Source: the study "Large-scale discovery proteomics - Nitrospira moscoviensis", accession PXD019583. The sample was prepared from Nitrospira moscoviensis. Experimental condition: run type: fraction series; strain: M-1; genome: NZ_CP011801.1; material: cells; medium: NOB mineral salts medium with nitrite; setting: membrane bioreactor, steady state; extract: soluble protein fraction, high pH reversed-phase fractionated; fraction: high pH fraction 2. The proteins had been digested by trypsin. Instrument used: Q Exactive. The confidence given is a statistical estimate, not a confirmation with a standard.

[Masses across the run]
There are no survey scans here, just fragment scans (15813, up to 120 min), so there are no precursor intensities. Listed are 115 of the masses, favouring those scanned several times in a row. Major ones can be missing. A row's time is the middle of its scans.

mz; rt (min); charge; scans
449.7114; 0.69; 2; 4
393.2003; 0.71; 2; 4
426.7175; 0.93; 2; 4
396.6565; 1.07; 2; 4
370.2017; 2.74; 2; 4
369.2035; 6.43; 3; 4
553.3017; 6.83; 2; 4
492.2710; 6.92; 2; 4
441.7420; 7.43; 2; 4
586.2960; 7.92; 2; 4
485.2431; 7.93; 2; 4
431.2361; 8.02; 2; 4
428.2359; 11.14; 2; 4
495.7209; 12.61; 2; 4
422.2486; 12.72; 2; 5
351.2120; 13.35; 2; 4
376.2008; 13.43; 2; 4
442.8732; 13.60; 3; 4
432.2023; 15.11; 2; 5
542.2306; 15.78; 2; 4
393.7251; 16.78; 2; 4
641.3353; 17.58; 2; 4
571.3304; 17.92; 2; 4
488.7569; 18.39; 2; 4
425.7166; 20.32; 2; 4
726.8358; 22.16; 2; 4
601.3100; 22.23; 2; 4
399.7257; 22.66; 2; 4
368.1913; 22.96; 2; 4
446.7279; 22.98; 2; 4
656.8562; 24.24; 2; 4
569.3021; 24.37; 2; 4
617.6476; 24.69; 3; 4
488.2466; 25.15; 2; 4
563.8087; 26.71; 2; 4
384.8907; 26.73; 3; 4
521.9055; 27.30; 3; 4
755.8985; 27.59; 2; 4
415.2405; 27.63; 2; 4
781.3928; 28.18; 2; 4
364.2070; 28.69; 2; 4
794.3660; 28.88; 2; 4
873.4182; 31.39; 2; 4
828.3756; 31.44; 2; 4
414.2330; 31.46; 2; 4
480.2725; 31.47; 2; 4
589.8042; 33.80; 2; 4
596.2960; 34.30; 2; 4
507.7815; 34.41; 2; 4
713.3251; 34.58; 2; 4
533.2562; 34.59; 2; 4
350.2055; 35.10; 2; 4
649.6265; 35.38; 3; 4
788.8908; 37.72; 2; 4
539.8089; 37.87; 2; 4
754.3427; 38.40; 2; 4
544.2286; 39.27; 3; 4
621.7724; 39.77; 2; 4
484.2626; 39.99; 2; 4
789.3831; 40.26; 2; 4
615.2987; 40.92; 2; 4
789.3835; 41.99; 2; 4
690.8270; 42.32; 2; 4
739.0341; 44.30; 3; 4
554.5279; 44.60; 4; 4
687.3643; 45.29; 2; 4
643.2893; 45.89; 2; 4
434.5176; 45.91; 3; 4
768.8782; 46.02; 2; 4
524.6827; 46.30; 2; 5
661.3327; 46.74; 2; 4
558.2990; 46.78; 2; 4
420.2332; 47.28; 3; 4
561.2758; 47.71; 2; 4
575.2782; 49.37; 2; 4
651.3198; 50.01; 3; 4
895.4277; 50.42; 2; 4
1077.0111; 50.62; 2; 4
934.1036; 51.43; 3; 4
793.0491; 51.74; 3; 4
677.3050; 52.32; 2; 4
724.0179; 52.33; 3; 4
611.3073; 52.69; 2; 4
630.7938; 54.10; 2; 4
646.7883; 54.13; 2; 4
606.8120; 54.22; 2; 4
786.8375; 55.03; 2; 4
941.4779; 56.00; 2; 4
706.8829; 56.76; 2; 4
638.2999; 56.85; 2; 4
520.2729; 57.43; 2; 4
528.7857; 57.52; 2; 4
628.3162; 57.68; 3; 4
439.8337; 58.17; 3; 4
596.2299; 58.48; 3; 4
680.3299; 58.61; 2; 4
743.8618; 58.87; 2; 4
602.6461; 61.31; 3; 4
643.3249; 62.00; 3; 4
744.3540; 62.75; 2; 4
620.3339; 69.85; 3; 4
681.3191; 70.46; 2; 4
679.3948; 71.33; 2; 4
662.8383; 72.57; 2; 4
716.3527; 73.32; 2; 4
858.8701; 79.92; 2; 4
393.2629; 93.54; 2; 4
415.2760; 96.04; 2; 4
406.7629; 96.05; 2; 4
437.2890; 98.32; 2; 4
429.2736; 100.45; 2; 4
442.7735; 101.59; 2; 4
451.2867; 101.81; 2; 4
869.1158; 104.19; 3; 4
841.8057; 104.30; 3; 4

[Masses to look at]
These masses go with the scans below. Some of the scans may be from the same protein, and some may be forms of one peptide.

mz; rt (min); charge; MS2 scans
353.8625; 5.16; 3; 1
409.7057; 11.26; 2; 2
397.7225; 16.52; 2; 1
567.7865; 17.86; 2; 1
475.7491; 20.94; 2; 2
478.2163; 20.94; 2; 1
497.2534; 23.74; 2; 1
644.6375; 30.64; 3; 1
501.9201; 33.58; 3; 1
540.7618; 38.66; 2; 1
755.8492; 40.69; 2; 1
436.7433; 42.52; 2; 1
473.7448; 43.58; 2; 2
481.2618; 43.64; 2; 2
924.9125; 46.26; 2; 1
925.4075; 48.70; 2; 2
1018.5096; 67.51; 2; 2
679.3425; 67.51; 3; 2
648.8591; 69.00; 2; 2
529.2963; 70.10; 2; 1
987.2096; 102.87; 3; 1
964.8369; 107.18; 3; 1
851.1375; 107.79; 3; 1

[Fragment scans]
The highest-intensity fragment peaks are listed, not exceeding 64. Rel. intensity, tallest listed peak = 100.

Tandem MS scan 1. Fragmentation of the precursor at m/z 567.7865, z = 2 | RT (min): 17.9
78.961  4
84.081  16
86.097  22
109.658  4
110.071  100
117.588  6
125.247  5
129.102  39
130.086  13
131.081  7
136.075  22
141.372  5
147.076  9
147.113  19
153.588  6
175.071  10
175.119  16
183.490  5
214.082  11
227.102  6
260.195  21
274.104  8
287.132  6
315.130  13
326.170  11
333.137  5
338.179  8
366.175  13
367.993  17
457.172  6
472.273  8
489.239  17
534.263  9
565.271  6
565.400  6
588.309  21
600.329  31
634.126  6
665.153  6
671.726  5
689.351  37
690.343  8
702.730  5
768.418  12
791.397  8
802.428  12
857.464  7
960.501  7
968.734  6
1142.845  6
Peak assignments:
175.12,y1 +R
489.24,y4 +GQE
588.31,y5 +V
689.35,y6 +T
802.43,y7 +L
960.50,y9 +GT
175.07,b2 +SS
333.14,b4 +GT
287.13,y2-17
214.08,b3-18
315.13,b4-18
147.08,a2
86.10,imm L/I
Peptide matches:
1. SSGTLTVGQER - 0.99

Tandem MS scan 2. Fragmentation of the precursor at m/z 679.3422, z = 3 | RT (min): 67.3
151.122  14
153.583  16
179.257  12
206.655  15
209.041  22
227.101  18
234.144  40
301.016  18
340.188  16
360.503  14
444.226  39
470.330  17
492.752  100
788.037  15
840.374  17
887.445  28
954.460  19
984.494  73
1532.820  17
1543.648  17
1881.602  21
Peak assignments:
234.14,y2 +SK
887.45,y8
444.23,y8^2
984.49,y9 +P
492.75,y9^2
840.37,b8
227.10,int(PE)
340.19,int(PEL)
Peptide matches:
1. AGPELNEEIVPPEANLESK - 0.60

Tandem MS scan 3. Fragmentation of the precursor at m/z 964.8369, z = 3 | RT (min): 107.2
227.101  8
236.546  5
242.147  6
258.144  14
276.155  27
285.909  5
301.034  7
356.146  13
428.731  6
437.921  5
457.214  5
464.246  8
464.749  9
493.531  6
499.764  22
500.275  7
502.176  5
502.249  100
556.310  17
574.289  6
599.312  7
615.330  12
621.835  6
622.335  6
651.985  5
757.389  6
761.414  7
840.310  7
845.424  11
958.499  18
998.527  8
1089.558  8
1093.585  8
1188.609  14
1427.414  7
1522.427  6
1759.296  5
Peak assignments: none
Peptide matches: unknown

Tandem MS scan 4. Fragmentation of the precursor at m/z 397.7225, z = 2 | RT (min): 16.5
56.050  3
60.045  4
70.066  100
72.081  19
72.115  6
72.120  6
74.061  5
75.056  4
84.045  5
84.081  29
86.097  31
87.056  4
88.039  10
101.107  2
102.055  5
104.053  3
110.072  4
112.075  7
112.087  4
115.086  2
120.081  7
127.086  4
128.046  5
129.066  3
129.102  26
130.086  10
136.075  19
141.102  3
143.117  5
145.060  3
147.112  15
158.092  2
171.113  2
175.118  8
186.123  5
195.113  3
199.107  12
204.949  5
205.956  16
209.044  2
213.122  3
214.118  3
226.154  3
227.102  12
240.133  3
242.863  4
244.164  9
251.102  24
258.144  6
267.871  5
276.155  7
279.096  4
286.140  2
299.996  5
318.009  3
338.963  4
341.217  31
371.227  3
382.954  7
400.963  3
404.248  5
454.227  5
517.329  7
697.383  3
Peak assignments:
147.11,y1 +K
244.16,y2 +P
341.22,y3 +P
697.38,y6 +ELN
227.10,b2 +PE
454.23,b4 +LN
129.10,y1-18
130.09,y1-17
226.15,y2-18
199.11,a2
70.07,imm P
84.05,imm E-18
84.08,imm K-17
86.10,imm L/I
87.06,imm N
101.11,imm K
102.06,imm E
Peptide matches:
1. PELNPPK - 0.95

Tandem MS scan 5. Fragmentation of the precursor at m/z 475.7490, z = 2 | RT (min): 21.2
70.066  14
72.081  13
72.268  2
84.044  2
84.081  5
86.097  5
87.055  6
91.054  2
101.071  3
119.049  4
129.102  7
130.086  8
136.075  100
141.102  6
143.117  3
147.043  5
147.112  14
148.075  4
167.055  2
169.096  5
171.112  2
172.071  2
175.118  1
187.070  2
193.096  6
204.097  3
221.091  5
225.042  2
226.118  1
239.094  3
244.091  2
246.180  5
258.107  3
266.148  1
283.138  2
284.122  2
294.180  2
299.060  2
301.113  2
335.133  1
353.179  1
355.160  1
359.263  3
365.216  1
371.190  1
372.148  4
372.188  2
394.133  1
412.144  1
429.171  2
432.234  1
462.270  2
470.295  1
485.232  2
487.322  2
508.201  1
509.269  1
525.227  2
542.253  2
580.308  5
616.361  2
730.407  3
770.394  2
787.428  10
Peak assignments:
147.11,y1 +K
246.18,y2 +V
359.26,y3 +L
487.32,y4 +Q
616.36,y5 +E
730.41,y6 +N
787.43,y7 +G
221.09,b2 +YG
335.13,b3 +N
129.10,y1-18
130.09,y1-17
470.30,y4-17
770.39,y7-17
193.10,a2
172.07,int(GN)
244.09,int(NE)
258.11,int(EQ)
301.11,int(GNE)
353.18,int(EQL-18)
371.19,int(EQL)
372.15,int(NEQ)
429.17,int(GNEQ)
485.23,int(NEQL)
72.08,imm V
84.04,imm E-18
84.08,imm K-17
86.10,imm L/I
87.06,imm N
101.07,imm Q
136.08,imm Y
Peptide matches:
1. YGNEQLVK - 0.99
Probably co-isolated: APPVSQPANA, 2+, precursor 476.25. Ions: b2 169.10, y2 204.10, b3 266.15, b4 365.22, y4 372.19, b6 580.31

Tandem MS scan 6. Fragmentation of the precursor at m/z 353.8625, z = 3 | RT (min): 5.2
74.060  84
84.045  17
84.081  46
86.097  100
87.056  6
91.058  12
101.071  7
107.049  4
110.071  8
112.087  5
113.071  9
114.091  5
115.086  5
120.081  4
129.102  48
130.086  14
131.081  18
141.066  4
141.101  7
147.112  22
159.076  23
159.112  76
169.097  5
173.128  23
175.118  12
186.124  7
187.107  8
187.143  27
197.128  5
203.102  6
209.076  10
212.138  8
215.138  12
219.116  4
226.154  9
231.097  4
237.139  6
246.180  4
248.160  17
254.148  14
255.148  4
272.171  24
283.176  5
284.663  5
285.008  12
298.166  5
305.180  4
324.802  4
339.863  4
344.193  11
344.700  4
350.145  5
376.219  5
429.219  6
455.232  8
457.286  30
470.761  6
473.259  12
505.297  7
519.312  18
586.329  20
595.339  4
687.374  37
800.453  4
Peak assignments:
175.12,y1 +R
272.17,y2 +P
457.29,y4 +GK
586.33,y5 +E
687.37,y6 +T
344.19,y6^2
800.45,y7 +L
159.08,b2 +TG
284.66,y5-18^2
470.76,y9-18^2
141.07,b2-18
74.06,a1
131.08,a2
186.12,int(GK)
187.14,int(TL-28)
197.13,int(TL-18)
203.10,int(TE-28)
215.14,int(TL)
226.15,int(KP)
231.10,int(TE)
283.18,int(GKP)
84.05,imm E-18
84.08,imm K-17
86.10,imm L/I
112.09,imm R-17
Peptide matches:
1. TGTLTEGKPR - 0.99

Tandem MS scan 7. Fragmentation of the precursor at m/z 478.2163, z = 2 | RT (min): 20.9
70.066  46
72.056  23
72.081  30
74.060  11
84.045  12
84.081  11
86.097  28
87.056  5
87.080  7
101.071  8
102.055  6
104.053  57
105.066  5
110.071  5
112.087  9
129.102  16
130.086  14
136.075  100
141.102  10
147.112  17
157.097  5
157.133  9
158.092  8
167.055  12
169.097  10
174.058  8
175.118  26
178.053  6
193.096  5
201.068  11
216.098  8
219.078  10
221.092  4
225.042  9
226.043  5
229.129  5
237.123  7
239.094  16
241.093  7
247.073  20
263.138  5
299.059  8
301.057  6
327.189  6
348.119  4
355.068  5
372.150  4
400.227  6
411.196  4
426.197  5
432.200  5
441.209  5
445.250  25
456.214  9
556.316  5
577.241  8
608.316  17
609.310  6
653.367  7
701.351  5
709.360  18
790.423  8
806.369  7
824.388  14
Peak assignments:
175.12,y1 +R
445.25,y4 +GNV
608.32,y5 +Y
709.36,y6 +T
824.39,y7 +D
247.07,b2 +MD
348.12,b3 +T
158.09,y1-17
806.37,y7-18
219.08,a2
193.10,int(YG-28)
221.09,int(YG)
72.08,imm V
74.06,imm T
87.06,imm N
104.05,imm M
112.09,imm R-17
136.08,imm Y
Peptide matches:
1. MDTYGNVR - 0.99

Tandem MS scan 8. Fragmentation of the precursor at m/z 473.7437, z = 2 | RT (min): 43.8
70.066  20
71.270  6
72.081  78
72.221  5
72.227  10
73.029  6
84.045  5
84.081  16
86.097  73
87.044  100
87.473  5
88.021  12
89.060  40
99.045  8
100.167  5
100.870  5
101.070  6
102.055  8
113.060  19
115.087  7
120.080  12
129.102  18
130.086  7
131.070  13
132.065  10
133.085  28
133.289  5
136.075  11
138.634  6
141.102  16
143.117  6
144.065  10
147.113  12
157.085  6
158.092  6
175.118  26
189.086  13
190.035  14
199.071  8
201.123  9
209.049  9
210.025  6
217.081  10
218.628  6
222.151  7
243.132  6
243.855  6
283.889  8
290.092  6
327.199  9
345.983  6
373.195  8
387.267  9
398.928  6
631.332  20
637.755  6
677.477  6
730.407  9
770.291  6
Peak assignments:
175.12,y1 +R
387.27,y3 +LV
631.33,y5 +ED
730.41,y6 +V
217.08,b2 +DT
158.09,y1-17
199.07,b2-18
189.09,a2
72.08,imm V
84.05,imm E-18
86.10,imm L/I
102.06,imm E
Peptide matches:
1. DTVEDLVR - 0.90

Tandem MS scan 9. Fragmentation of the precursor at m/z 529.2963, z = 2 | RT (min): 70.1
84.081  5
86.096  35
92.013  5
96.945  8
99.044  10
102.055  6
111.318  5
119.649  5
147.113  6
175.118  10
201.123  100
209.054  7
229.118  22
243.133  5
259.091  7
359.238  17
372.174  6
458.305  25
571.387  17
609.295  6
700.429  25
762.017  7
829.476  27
Peak assignments:
175.12,y1 +R
359.24,y3 +LA
458.31,y4 +V
571.39,y5 +I
700.43,y6 +E
829.48,y7 +E
229.12,b2 +DL
201.12,a2
243.13,int(LE)
259.09,int(EE)
372.17,int(LEE)
86.10,imm L/I
102.06,imm E
Peptide matches:
1. DLEEIVLAR - 0.99

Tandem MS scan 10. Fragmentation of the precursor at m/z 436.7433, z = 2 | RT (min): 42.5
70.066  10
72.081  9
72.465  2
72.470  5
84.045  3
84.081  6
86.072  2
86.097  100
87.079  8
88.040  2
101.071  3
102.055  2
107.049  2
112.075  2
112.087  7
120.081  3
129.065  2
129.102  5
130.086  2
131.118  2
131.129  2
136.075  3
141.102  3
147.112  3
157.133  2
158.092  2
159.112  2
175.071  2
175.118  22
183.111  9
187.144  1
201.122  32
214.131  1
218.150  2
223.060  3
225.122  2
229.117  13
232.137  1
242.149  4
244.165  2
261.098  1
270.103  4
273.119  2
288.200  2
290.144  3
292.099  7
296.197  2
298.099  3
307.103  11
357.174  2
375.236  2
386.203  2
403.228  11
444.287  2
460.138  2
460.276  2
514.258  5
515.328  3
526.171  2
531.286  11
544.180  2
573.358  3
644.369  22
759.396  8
Peak assignments:
175.12,y1 +R
290.14,y2 +D
403.23,y3 +L
531.29,y4 +Q
644.37,y5 +L
759.40,y6 +D
229.12,b2 +LD
158.09,y1-17
273.12,y2-17
386.20,y3-17
514.26,y4-17
201.12,a2
242.15,int(LQ)
357.17,int(DLQ)
84.05,imm Q-17
86.10,imm L/I
88.04,imm D
101.07,imm Q
112.09,imm R-17
Peptide matches:
1. LDLQLDR - 0.99

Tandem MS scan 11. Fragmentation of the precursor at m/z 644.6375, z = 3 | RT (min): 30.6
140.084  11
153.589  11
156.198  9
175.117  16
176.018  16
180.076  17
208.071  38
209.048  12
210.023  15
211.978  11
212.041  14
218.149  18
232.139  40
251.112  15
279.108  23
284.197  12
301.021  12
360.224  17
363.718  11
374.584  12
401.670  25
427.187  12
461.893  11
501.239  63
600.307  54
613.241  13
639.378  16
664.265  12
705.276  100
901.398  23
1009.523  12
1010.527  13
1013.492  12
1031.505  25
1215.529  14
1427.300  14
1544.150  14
Peak assignments:
175.12,y1 +R
232.14,y2 +G
501.24,y5 +GPD
600.31,y6 +V
1031.51,y11
705.28,b7
401.67,b8^2 +P
901.40,b9 +V
427.19,y4-17
1013.49,y11-18
1215.53,b13-18
Peptide matches:
1. RSDGSSDPVSSGTVVGPDGR - 0.90

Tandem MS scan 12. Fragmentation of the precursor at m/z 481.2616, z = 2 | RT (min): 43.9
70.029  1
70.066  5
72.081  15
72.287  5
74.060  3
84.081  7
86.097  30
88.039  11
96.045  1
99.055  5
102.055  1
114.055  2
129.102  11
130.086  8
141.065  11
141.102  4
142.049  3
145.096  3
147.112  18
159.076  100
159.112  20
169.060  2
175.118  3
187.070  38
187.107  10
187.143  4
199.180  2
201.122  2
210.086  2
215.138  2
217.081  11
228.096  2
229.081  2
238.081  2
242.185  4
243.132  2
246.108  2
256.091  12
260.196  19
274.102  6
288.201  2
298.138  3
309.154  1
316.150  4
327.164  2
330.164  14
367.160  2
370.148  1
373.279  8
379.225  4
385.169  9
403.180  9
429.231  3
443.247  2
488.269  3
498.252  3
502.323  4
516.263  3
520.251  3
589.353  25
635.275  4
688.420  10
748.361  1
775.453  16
Peak assignments:
147.11,y1 +K
260.20,y2 +L
373.28,y3 +I
502.32,y4 +E
589.35,y5 +S
688.42,y6 +V
775.45,y7 +S
187.07,b2 +DA
274.10,b3 +S
129.10,y1-18
130.09,y1-17
242.19,y2-18
379.23,y7-18^2
169.06,b2-18
256.09,b3-18
88.04,a1
159.08,a2
246.11,a3
159.11,int(SV-28)
187.11,int(SV)
215.14,int(EI-28)
217.08,int(SE)
243.13,int(EI)
298.14,int(VSE-18)
316.15,int(VSE)
330.16,int(SEI)
403.18,int(SVSE)
429.23,int(VSEI)
443.25,int(SEIL)
72.08,imm V
84.08,imm K-17
86.10,imm L/I
102.06,imm E
Peptide matches:
1. DASVSEILK - 0.99

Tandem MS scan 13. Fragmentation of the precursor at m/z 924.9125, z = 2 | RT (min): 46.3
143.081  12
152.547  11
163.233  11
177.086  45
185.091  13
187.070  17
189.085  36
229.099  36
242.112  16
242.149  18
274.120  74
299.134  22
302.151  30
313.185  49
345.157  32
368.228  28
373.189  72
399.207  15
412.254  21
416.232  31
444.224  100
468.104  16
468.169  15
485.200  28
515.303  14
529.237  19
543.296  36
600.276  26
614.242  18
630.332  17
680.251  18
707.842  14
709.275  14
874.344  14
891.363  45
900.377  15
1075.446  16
Peak assignments:
177.09,y2 +SA
891.36,y9
1075.45,y11 +PS
143.08,b2 +AA
274.12,b3 +M
373.19,b4 +V
444.22,b5 +A
543.30,b6 +V
874.34,y9-17
416.23,a5
185.09,int(PS)
187.07,int(GE)
189.09,int(TS)
242.11,int(SGP)
299.13,int(PSN)
302.15,int(AMV)
614.24,int(PSNGEE)
Peptide matches:
1. AAMVAVSSGPSPSNGEETSA - 0.90

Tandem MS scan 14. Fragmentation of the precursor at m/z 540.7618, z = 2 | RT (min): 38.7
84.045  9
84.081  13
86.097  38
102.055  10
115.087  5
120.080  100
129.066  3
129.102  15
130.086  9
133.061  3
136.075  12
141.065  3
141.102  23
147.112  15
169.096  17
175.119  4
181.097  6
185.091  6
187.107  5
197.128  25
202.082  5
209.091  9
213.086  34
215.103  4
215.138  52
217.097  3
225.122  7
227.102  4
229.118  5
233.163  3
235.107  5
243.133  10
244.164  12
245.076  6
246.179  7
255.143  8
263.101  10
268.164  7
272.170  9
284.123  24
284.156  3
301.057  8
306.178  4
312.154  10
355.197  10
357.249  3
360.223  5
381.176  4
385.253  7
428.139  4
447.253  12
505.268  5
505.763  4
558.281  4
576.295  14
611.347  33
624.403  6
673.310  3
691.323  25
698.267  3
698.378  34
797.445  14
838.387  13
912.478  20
Peak assignments:
147.11,y1 +K
246.18,y2 +V
360.22,y3 +N
447.25,y4 +S
576.30,y5 +E
691.32,y6 +D
838.39,y7 +F
243.13,b2 +EL
129.10,y1-18
130.09,y1-17
558.28,y5-18
673.31,y6-18
225.12,b2-18
102.06,a1
215.14,a2
202.08,int(SN)
235.11,int(FD-28)
245.08,int(DE)
263.10,int(FD)
84.05,imm E-18
84.08,imm K-17
86.10,imm L/I
120.08,imm F
Peptide matches:
1. ELFDESNVK - 0.99
Probably co-isolated: APDVSPEIPR, 2+, precursor 540.79. Ions: b2 169.10, y1 175.12, y2 272.17, b3 284.12, y3 385.25, y5 611.35, y6 698.38, y7 797.45, y8 912.48

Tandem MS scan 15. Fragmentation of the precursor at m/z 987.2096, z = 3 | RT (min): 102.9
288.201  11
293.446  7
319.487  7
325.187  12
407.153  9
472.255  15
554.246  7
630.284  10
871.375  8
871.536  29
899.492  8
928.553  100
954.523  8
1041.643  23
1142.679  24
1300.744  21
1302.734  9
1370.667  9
Peak assignments:
288.20,y2 +IR
871.54,y8
928.55,y9 +G
1041.64,y10 +I
1142.68,y11 +T
1300.74,y13 +SA
630.28,b7-18
325.19,int(PIN)
407.15,int(FGSD)
472.26,int(PINF)
Peptide matches:
1. AAFGSDVADLKPINFISATIGGQTALIIR - 0.60

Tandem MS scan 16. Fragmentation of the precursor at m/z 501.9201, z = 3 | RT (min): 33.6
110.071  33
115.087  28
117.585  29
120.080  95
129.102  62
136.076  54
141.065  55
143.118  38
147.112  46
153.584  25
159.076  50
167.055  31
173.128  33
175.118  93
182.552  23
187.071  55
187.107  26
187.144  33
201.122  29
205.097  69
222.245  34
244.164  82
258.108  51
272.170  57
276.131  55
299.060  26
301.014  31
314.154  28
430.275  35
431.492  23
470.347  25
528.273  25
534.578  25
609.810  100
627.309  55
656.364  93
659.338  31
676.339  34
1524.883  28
Peak assignments:
175.12,y1 +R
430.28,y4 +AAI
656.36,y6 +PE
528.27,y9^2 +QRD
609.81,y10^2 +Y
659.34,y11^2 +V
187.07,b2 +AD
159.08,a2
136.08,imm Y
Peptide matches:
1. ADVYQRDPEAAIR - 0.90

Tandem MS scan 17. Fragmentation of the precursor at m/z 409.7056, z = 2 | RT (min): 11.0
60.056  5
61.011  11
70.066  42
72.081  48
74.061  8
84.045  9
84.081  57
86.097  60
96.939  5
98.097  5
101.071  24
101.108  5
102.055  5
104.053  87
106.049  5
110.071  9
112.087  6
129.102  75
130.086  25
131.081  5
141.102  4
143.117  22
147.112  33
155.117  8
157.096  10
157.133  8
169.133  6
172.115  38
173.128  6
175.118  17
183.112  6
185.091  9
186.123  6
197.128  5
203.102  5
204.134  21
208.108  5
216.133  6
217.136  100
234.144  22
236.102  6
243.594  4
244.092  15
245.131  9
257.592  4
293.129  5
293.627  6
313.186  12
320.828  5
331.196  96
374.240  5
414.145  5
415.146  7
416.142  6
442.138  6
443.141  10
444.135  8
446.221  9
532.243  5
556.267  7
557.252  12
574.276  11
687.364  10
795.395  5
Peak assignments:
147.11,y1 +K
234.14,y2 +S
331.20,y3 +P
446.22,y4 +D
574.28,y5 +Q
687.36,y6 +L
245.13,b2 +ML
129.10,y1-18
130.09,y1-17
216.13,y2-18
313.19,y3-18
556.27,y5-18
557.25,y5-17
217.14,a2
157.10,int(PS-28)
185.09,int(PS)
244.09,int(QD)
70.07,imm P
84.05,imm Q-17
84.08,imm K-17
86.10,imm L/I
101.07,imm Q
101.11,imm K
104.05,imm M
Peptide matches:
1. MLQDPSK - 0.99

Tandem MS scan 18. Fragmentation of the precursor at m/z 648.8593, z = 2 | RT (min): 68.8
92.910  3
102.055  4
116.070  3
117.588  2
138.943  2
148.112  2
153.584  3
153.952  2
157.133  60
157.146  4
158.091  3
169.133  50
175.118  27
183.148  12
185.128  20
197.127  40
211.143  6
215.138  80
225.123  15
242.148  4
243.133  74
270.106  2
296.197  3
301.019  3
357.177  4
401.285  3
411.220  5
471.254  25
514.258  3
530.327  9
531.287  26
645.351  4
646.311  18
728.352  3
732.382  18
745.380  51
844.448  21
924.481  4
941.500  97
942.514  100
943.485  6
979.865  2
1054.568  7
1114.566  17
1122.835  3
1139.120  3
Peak assignments:
175.12,y1 +R
531.29,y4 +NLE
646.31,y5 +D
745.38,y6 +V
844.45,y7 +V
941.50,y8 +P
471.25,y8^2
243.13,b2 +EL
158.09,y1-17
514.26,y4-17
728.35,y6-17
924.48,y8-17
225.12,b2-18
102.06,a1
215.14,a2
169.13,int(PV-28)
183.15,int(LP-28)
197.13,int(PV)
211.14,int(LP)
296.20,int(PVV)
411.22,int(PVVD)
Peptide matches:
1. ELLPVVDNLER - 0.99
Probably co-isolated: AIGDPLSDELIR, 2+, precursor 649.85. Ions: b2 185.13, b3 242.15, b4 357.18, y3 401.29, y4 530.33, y5 645.35, y6 732.38, y10 1114.57

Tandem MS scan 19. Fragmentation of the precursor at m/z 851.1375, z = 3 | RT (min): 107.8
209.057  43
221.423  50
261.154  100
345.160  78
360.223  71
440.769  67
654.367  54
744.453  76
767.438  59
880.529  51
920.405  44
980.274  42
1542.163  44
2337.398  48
Peak assignments: none
Peptide matches: unidentified

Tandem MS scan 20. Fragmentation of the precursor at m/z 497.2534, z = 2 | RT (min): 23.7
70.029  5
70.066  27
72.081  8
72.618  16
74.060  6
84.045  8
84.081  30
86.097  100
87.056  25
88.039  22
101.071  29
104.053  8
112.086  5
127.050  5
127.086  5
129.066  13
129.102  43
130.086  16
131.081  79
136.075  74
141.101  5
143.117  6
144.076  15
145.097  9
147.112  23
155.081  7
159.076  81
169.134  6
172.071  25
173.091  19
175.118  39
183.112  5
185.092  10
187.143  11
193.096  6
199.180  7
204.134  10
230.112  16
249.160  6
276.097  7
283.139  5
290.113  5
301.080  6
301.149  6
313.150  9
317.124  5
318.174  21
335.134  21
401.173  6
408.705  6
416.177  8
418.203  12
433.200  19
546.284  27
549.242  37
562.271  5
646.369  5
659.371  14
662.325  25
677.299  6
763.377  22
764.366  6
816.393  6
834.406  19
Peak assignments:
147.11,y1 +K
204.13,y2 +G
318.17,y3 +N
433.20,y4 +D
546.28,y5 +I
659.37,y6 +I
172.07,b2 +NG
335.13,b3 +Y
129.10,y1-18
130.09,y1-17
301.15,y3-17
416.18,y4-17
317.12,b3-18
87.06,a1
144.08,a2
84.08,imm K-17
86.10,imm L/I
88.04,imm D
136.08,imm Y
Peptide matches:
1. NGYIIDNGK - 0.99
Probably co-isolated: SAATLMNER, 2+, precursor 496.74. Ions: b2 159.08, y1 175.12, b3 230.11, y3 418.20, y4 549.24, y5 662.33, y6 763.38, y7 834.41

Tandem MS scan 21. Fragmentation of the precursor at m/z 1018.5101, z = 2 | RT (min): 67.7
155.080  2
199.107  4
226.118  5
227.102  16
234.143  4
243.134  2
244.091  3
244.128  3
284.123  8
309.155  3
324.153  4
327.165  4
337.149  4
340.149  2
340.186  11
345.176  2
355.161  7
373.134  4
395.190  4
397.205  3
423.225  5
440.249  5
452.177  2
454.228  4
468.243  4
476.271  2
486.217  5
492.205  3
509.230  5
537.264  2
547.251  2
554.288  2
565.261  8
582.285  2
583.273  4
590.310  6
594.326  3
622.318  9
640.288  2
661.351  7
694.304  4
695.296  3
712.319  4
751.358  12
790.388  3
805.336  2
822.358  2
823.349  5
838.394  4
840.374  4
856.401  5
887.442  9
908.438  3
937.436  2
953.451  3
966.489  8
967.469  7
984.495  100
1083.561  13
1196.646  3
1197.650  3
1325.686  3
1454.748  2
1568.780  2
Peak assignments:
234.14,y2 +SK
476.27,y4 +LE
590.31,y5 +N
661.35,y6 +A
790.39,y7 +E
887.44,y8 +P
984.50,y9 +P
1083.56,y10 +V
1196.65,y11 +I
1325.69,y12 +E
1568.78,y14 +NE
226.12,b3 +AGP
355.16,b4 +E
468.24,b5 +L
582.29,b6 +N
840.37,b8 +EE
953.45,b9 +I
345.18,y3-18
966.49,y9-18
967.47,y9-17
337.15,b4-18
565.26,b6-17
694.30,b7-17
822.36,b8-18
823.35,b8-17
327.17,a4
440.25,a5
554.29,a6
155.08,int(GP)
199.11,int(PE-28)
227.10,int(PE)
243.13,int(EL)
244.09,int(NE)
284.12,int(GPE)
324.15,int(PPE)
340.19,int(PEL)
373.13,int(NEE)
395.19,int(PPEA)
397.21,int(GPEL)
423.23,int(VPPE)
454.23,int(PELN)
486.22,int(ELNE)
509.23,int(PPEAN)
583.27,int(PELNE)
622.32,int(PPEANL)
1197.65,y11+i
Peptide matches:
1. AGPELNEEIVPPEANLESK - 0.99

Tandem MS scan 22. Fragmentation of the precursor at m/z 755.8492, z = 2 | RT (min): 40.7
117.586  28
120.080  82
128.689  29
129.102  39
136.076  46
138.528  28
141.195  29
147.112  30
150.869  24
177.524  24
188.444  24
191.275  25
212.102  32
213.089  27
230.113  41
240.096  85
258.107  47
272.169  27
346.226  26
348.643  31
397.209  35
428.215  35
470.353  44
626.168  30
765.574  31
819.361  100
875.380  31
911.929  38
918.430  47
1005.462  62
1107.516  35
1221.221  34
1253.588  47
Peak assignments:
918.43,y8
1005.46,y9 +S
1253.59,y11 +FT
258.11,b2 +QE
240.10,b2-18
230.11,a2
428.22,int(VQEA)
120.08,imm F
Peptide matches:
1. QEFTSVQEAQMGR - 0.90

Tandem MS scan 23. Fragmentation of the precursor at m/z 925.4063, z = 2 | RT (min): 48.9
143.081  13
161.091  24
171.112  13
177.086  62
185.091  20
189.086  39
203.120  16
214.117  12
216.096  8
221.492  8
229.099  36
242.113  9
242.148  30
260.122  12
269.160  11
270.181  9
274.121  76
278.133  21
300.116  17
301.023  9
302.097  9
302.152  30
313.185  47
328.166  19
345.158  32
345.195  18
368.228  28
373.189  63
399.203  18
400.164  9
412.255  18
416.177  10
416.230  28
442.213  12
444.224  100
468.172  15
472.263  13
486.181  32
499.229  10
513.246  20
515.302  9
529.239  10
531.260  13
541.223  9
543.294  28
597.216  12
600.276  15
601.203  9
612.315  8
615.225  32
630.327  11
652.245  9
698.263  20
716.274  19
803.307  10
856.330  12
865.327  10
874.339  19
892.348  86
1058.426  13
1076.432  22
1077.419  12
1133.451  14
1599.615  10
Compared with scan 13, the neutral mass is about 0.99 Da heavier. Recurring here: scan 13's b2, b3, b4, b5, b6 and y2. Shifted by that mass: scan 13's y9 to 892.35, y11 to 1076.43.
Peak assignments:
177.09,y2 +SA
278.13,y3 +T
892.35,y9
1076.43,y11 +PS
1133.45,y12 +G
143.08,b2 +AA
274.12,b3 +M
373.19,b4 +V
444.22,b5 +A
543.29,b6 +V
630.33,b7 +S
260.12,y3-18
874.34,y9-18
1058.43,y11-18
612.32,b7-18
345.20,a4
416.23,a5
515.30,a6
242.11,int(SGP)
270.18,int(VAV)
300.12,int(PSN[Deamidated])
302.10,int(N[Deamidated]GE)
302.15,int(AMV)
486.18,int(PSN[Deamidated]GE)
541.22,int(PSPSN[Deamidated]G)
615.23,int(PSN[Deamidated]GEE)
Peptide matches:
1. AAMVAVSSGPSPSN[Deamidated]GEETSA - 0.95

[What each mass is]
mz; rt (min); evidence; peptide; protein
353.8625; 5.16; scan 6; TGTLTEGKPR; actP
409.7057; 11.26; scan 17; MLQDPSK; Uncharacterized protein (A0A0K2G8L4)
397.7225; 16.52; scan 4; PELNPPK; histidine kinase (A0A0K2G9B4)
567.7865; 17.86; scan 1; SSGTLTVGQER; AttH domain-containing protein (A0A0K2G7H1)
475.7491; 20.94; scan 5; YGNEQLVK; grpE
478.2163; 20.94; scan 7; MDTYGNVR; Putative Aminomethyltransferase, glycine cleavage system T protein (A0A0K2G8U3)
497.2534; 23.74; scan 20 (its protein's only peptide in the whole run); NGYIIDNGK; Uncharacterized protein (A0A0K2GEW9) (rests on one peptide)
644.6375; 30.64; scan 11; RSDGSSDPVSSGTVVGPDGR; AttH domain-containing protein (A0A0K2G7H1)
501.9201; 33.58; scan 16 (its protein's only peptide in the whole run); ADVYQRDPEAAIR; mltC (rests on one peptide)
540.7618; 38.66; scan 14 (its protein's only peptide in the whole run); ELFDESNVK; pilM (rests on one peptide)
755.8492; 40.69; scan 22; QEFTSVQEAQMGR; histidine kinase (A0A0K2G9B4)
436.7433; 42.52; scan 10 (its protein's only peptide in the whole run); LDLQLDR; Uncharacterized protein (A0A0K2G7N8) (rests on one peptide)
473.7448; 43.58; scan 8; DTVEDLVR; purU
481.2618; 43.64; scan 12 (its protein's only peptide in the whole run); DASVSEILK; DUF2442 domain-containing protein (A0A0K2G8H6) (rests on one peptide)
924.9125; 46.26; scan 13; AAMVAVSSGPSPSNGEETSA; grpE
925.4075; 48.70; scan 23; AAMVAVSSGPSPSN[Deamidated]GEETSA; grpE
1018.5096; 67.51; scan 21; AGPELNEEIVPPEANLESK; Putative Aminomethyltransferase, glycine cleavage system T protein (A0A0K2G8U3)
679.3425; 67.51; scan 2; AGPELNEEIVPPEANLESK (uncertain); Putative Aminomethyltransferase, glycine cleavage system T protein (A0A0K2G8U3), if the peptide is right
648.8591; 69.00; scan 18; ELLPVVDNLER; grpE
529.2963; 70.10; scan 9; DLEEIVLAR; purU
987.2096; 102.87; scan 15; AAFGSDVADLKPINFISATIGGQTALIIR (uncertain); Putative Aminomethyltransferase, glycine cleavage system T protein (A0A0K2G8U3), if the peptide is right
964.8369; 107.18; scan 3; not assigned; -
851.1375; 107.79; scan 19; not assigned; -

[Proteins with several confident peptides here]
- Scans 1 and 11: 2 peptides of AttH domain-containing protein (NITMOv2_0465, A0A0K2G7H1). These scans cover residues 223-233 and 278-297 of its 394 residues.
- Scans 4 and 22: 2 peptides of histidine kinase (NITMOv2_1112, A0A0K2G9B4). These scans cover residues 2-8 and 262-274 of its 769 residues.
- Scans 5, 13, 18 and 23: 3 peptides of Protein GrpE (grpE, A0A0K2GD65). These scans cover residues 85-103 and 185-204 of its 204 residues.
- Scans 7 and 21: 2 peptides of Putative Aminomethyltransferase, glycine cleavage system T protein (NITMOv2_0944, A0A0K2G8U3). These scans cover residues 253-271 and 289-296 of its 373 residues. Scans 2 and 15 may belong here too.
- Scans 8 and 9: 2 peptides of Formyltetrahydrofolate deformylase (purU, A0A0K2G6V3). These scans cover residues 249-256 and 260-268 of its 289 residues.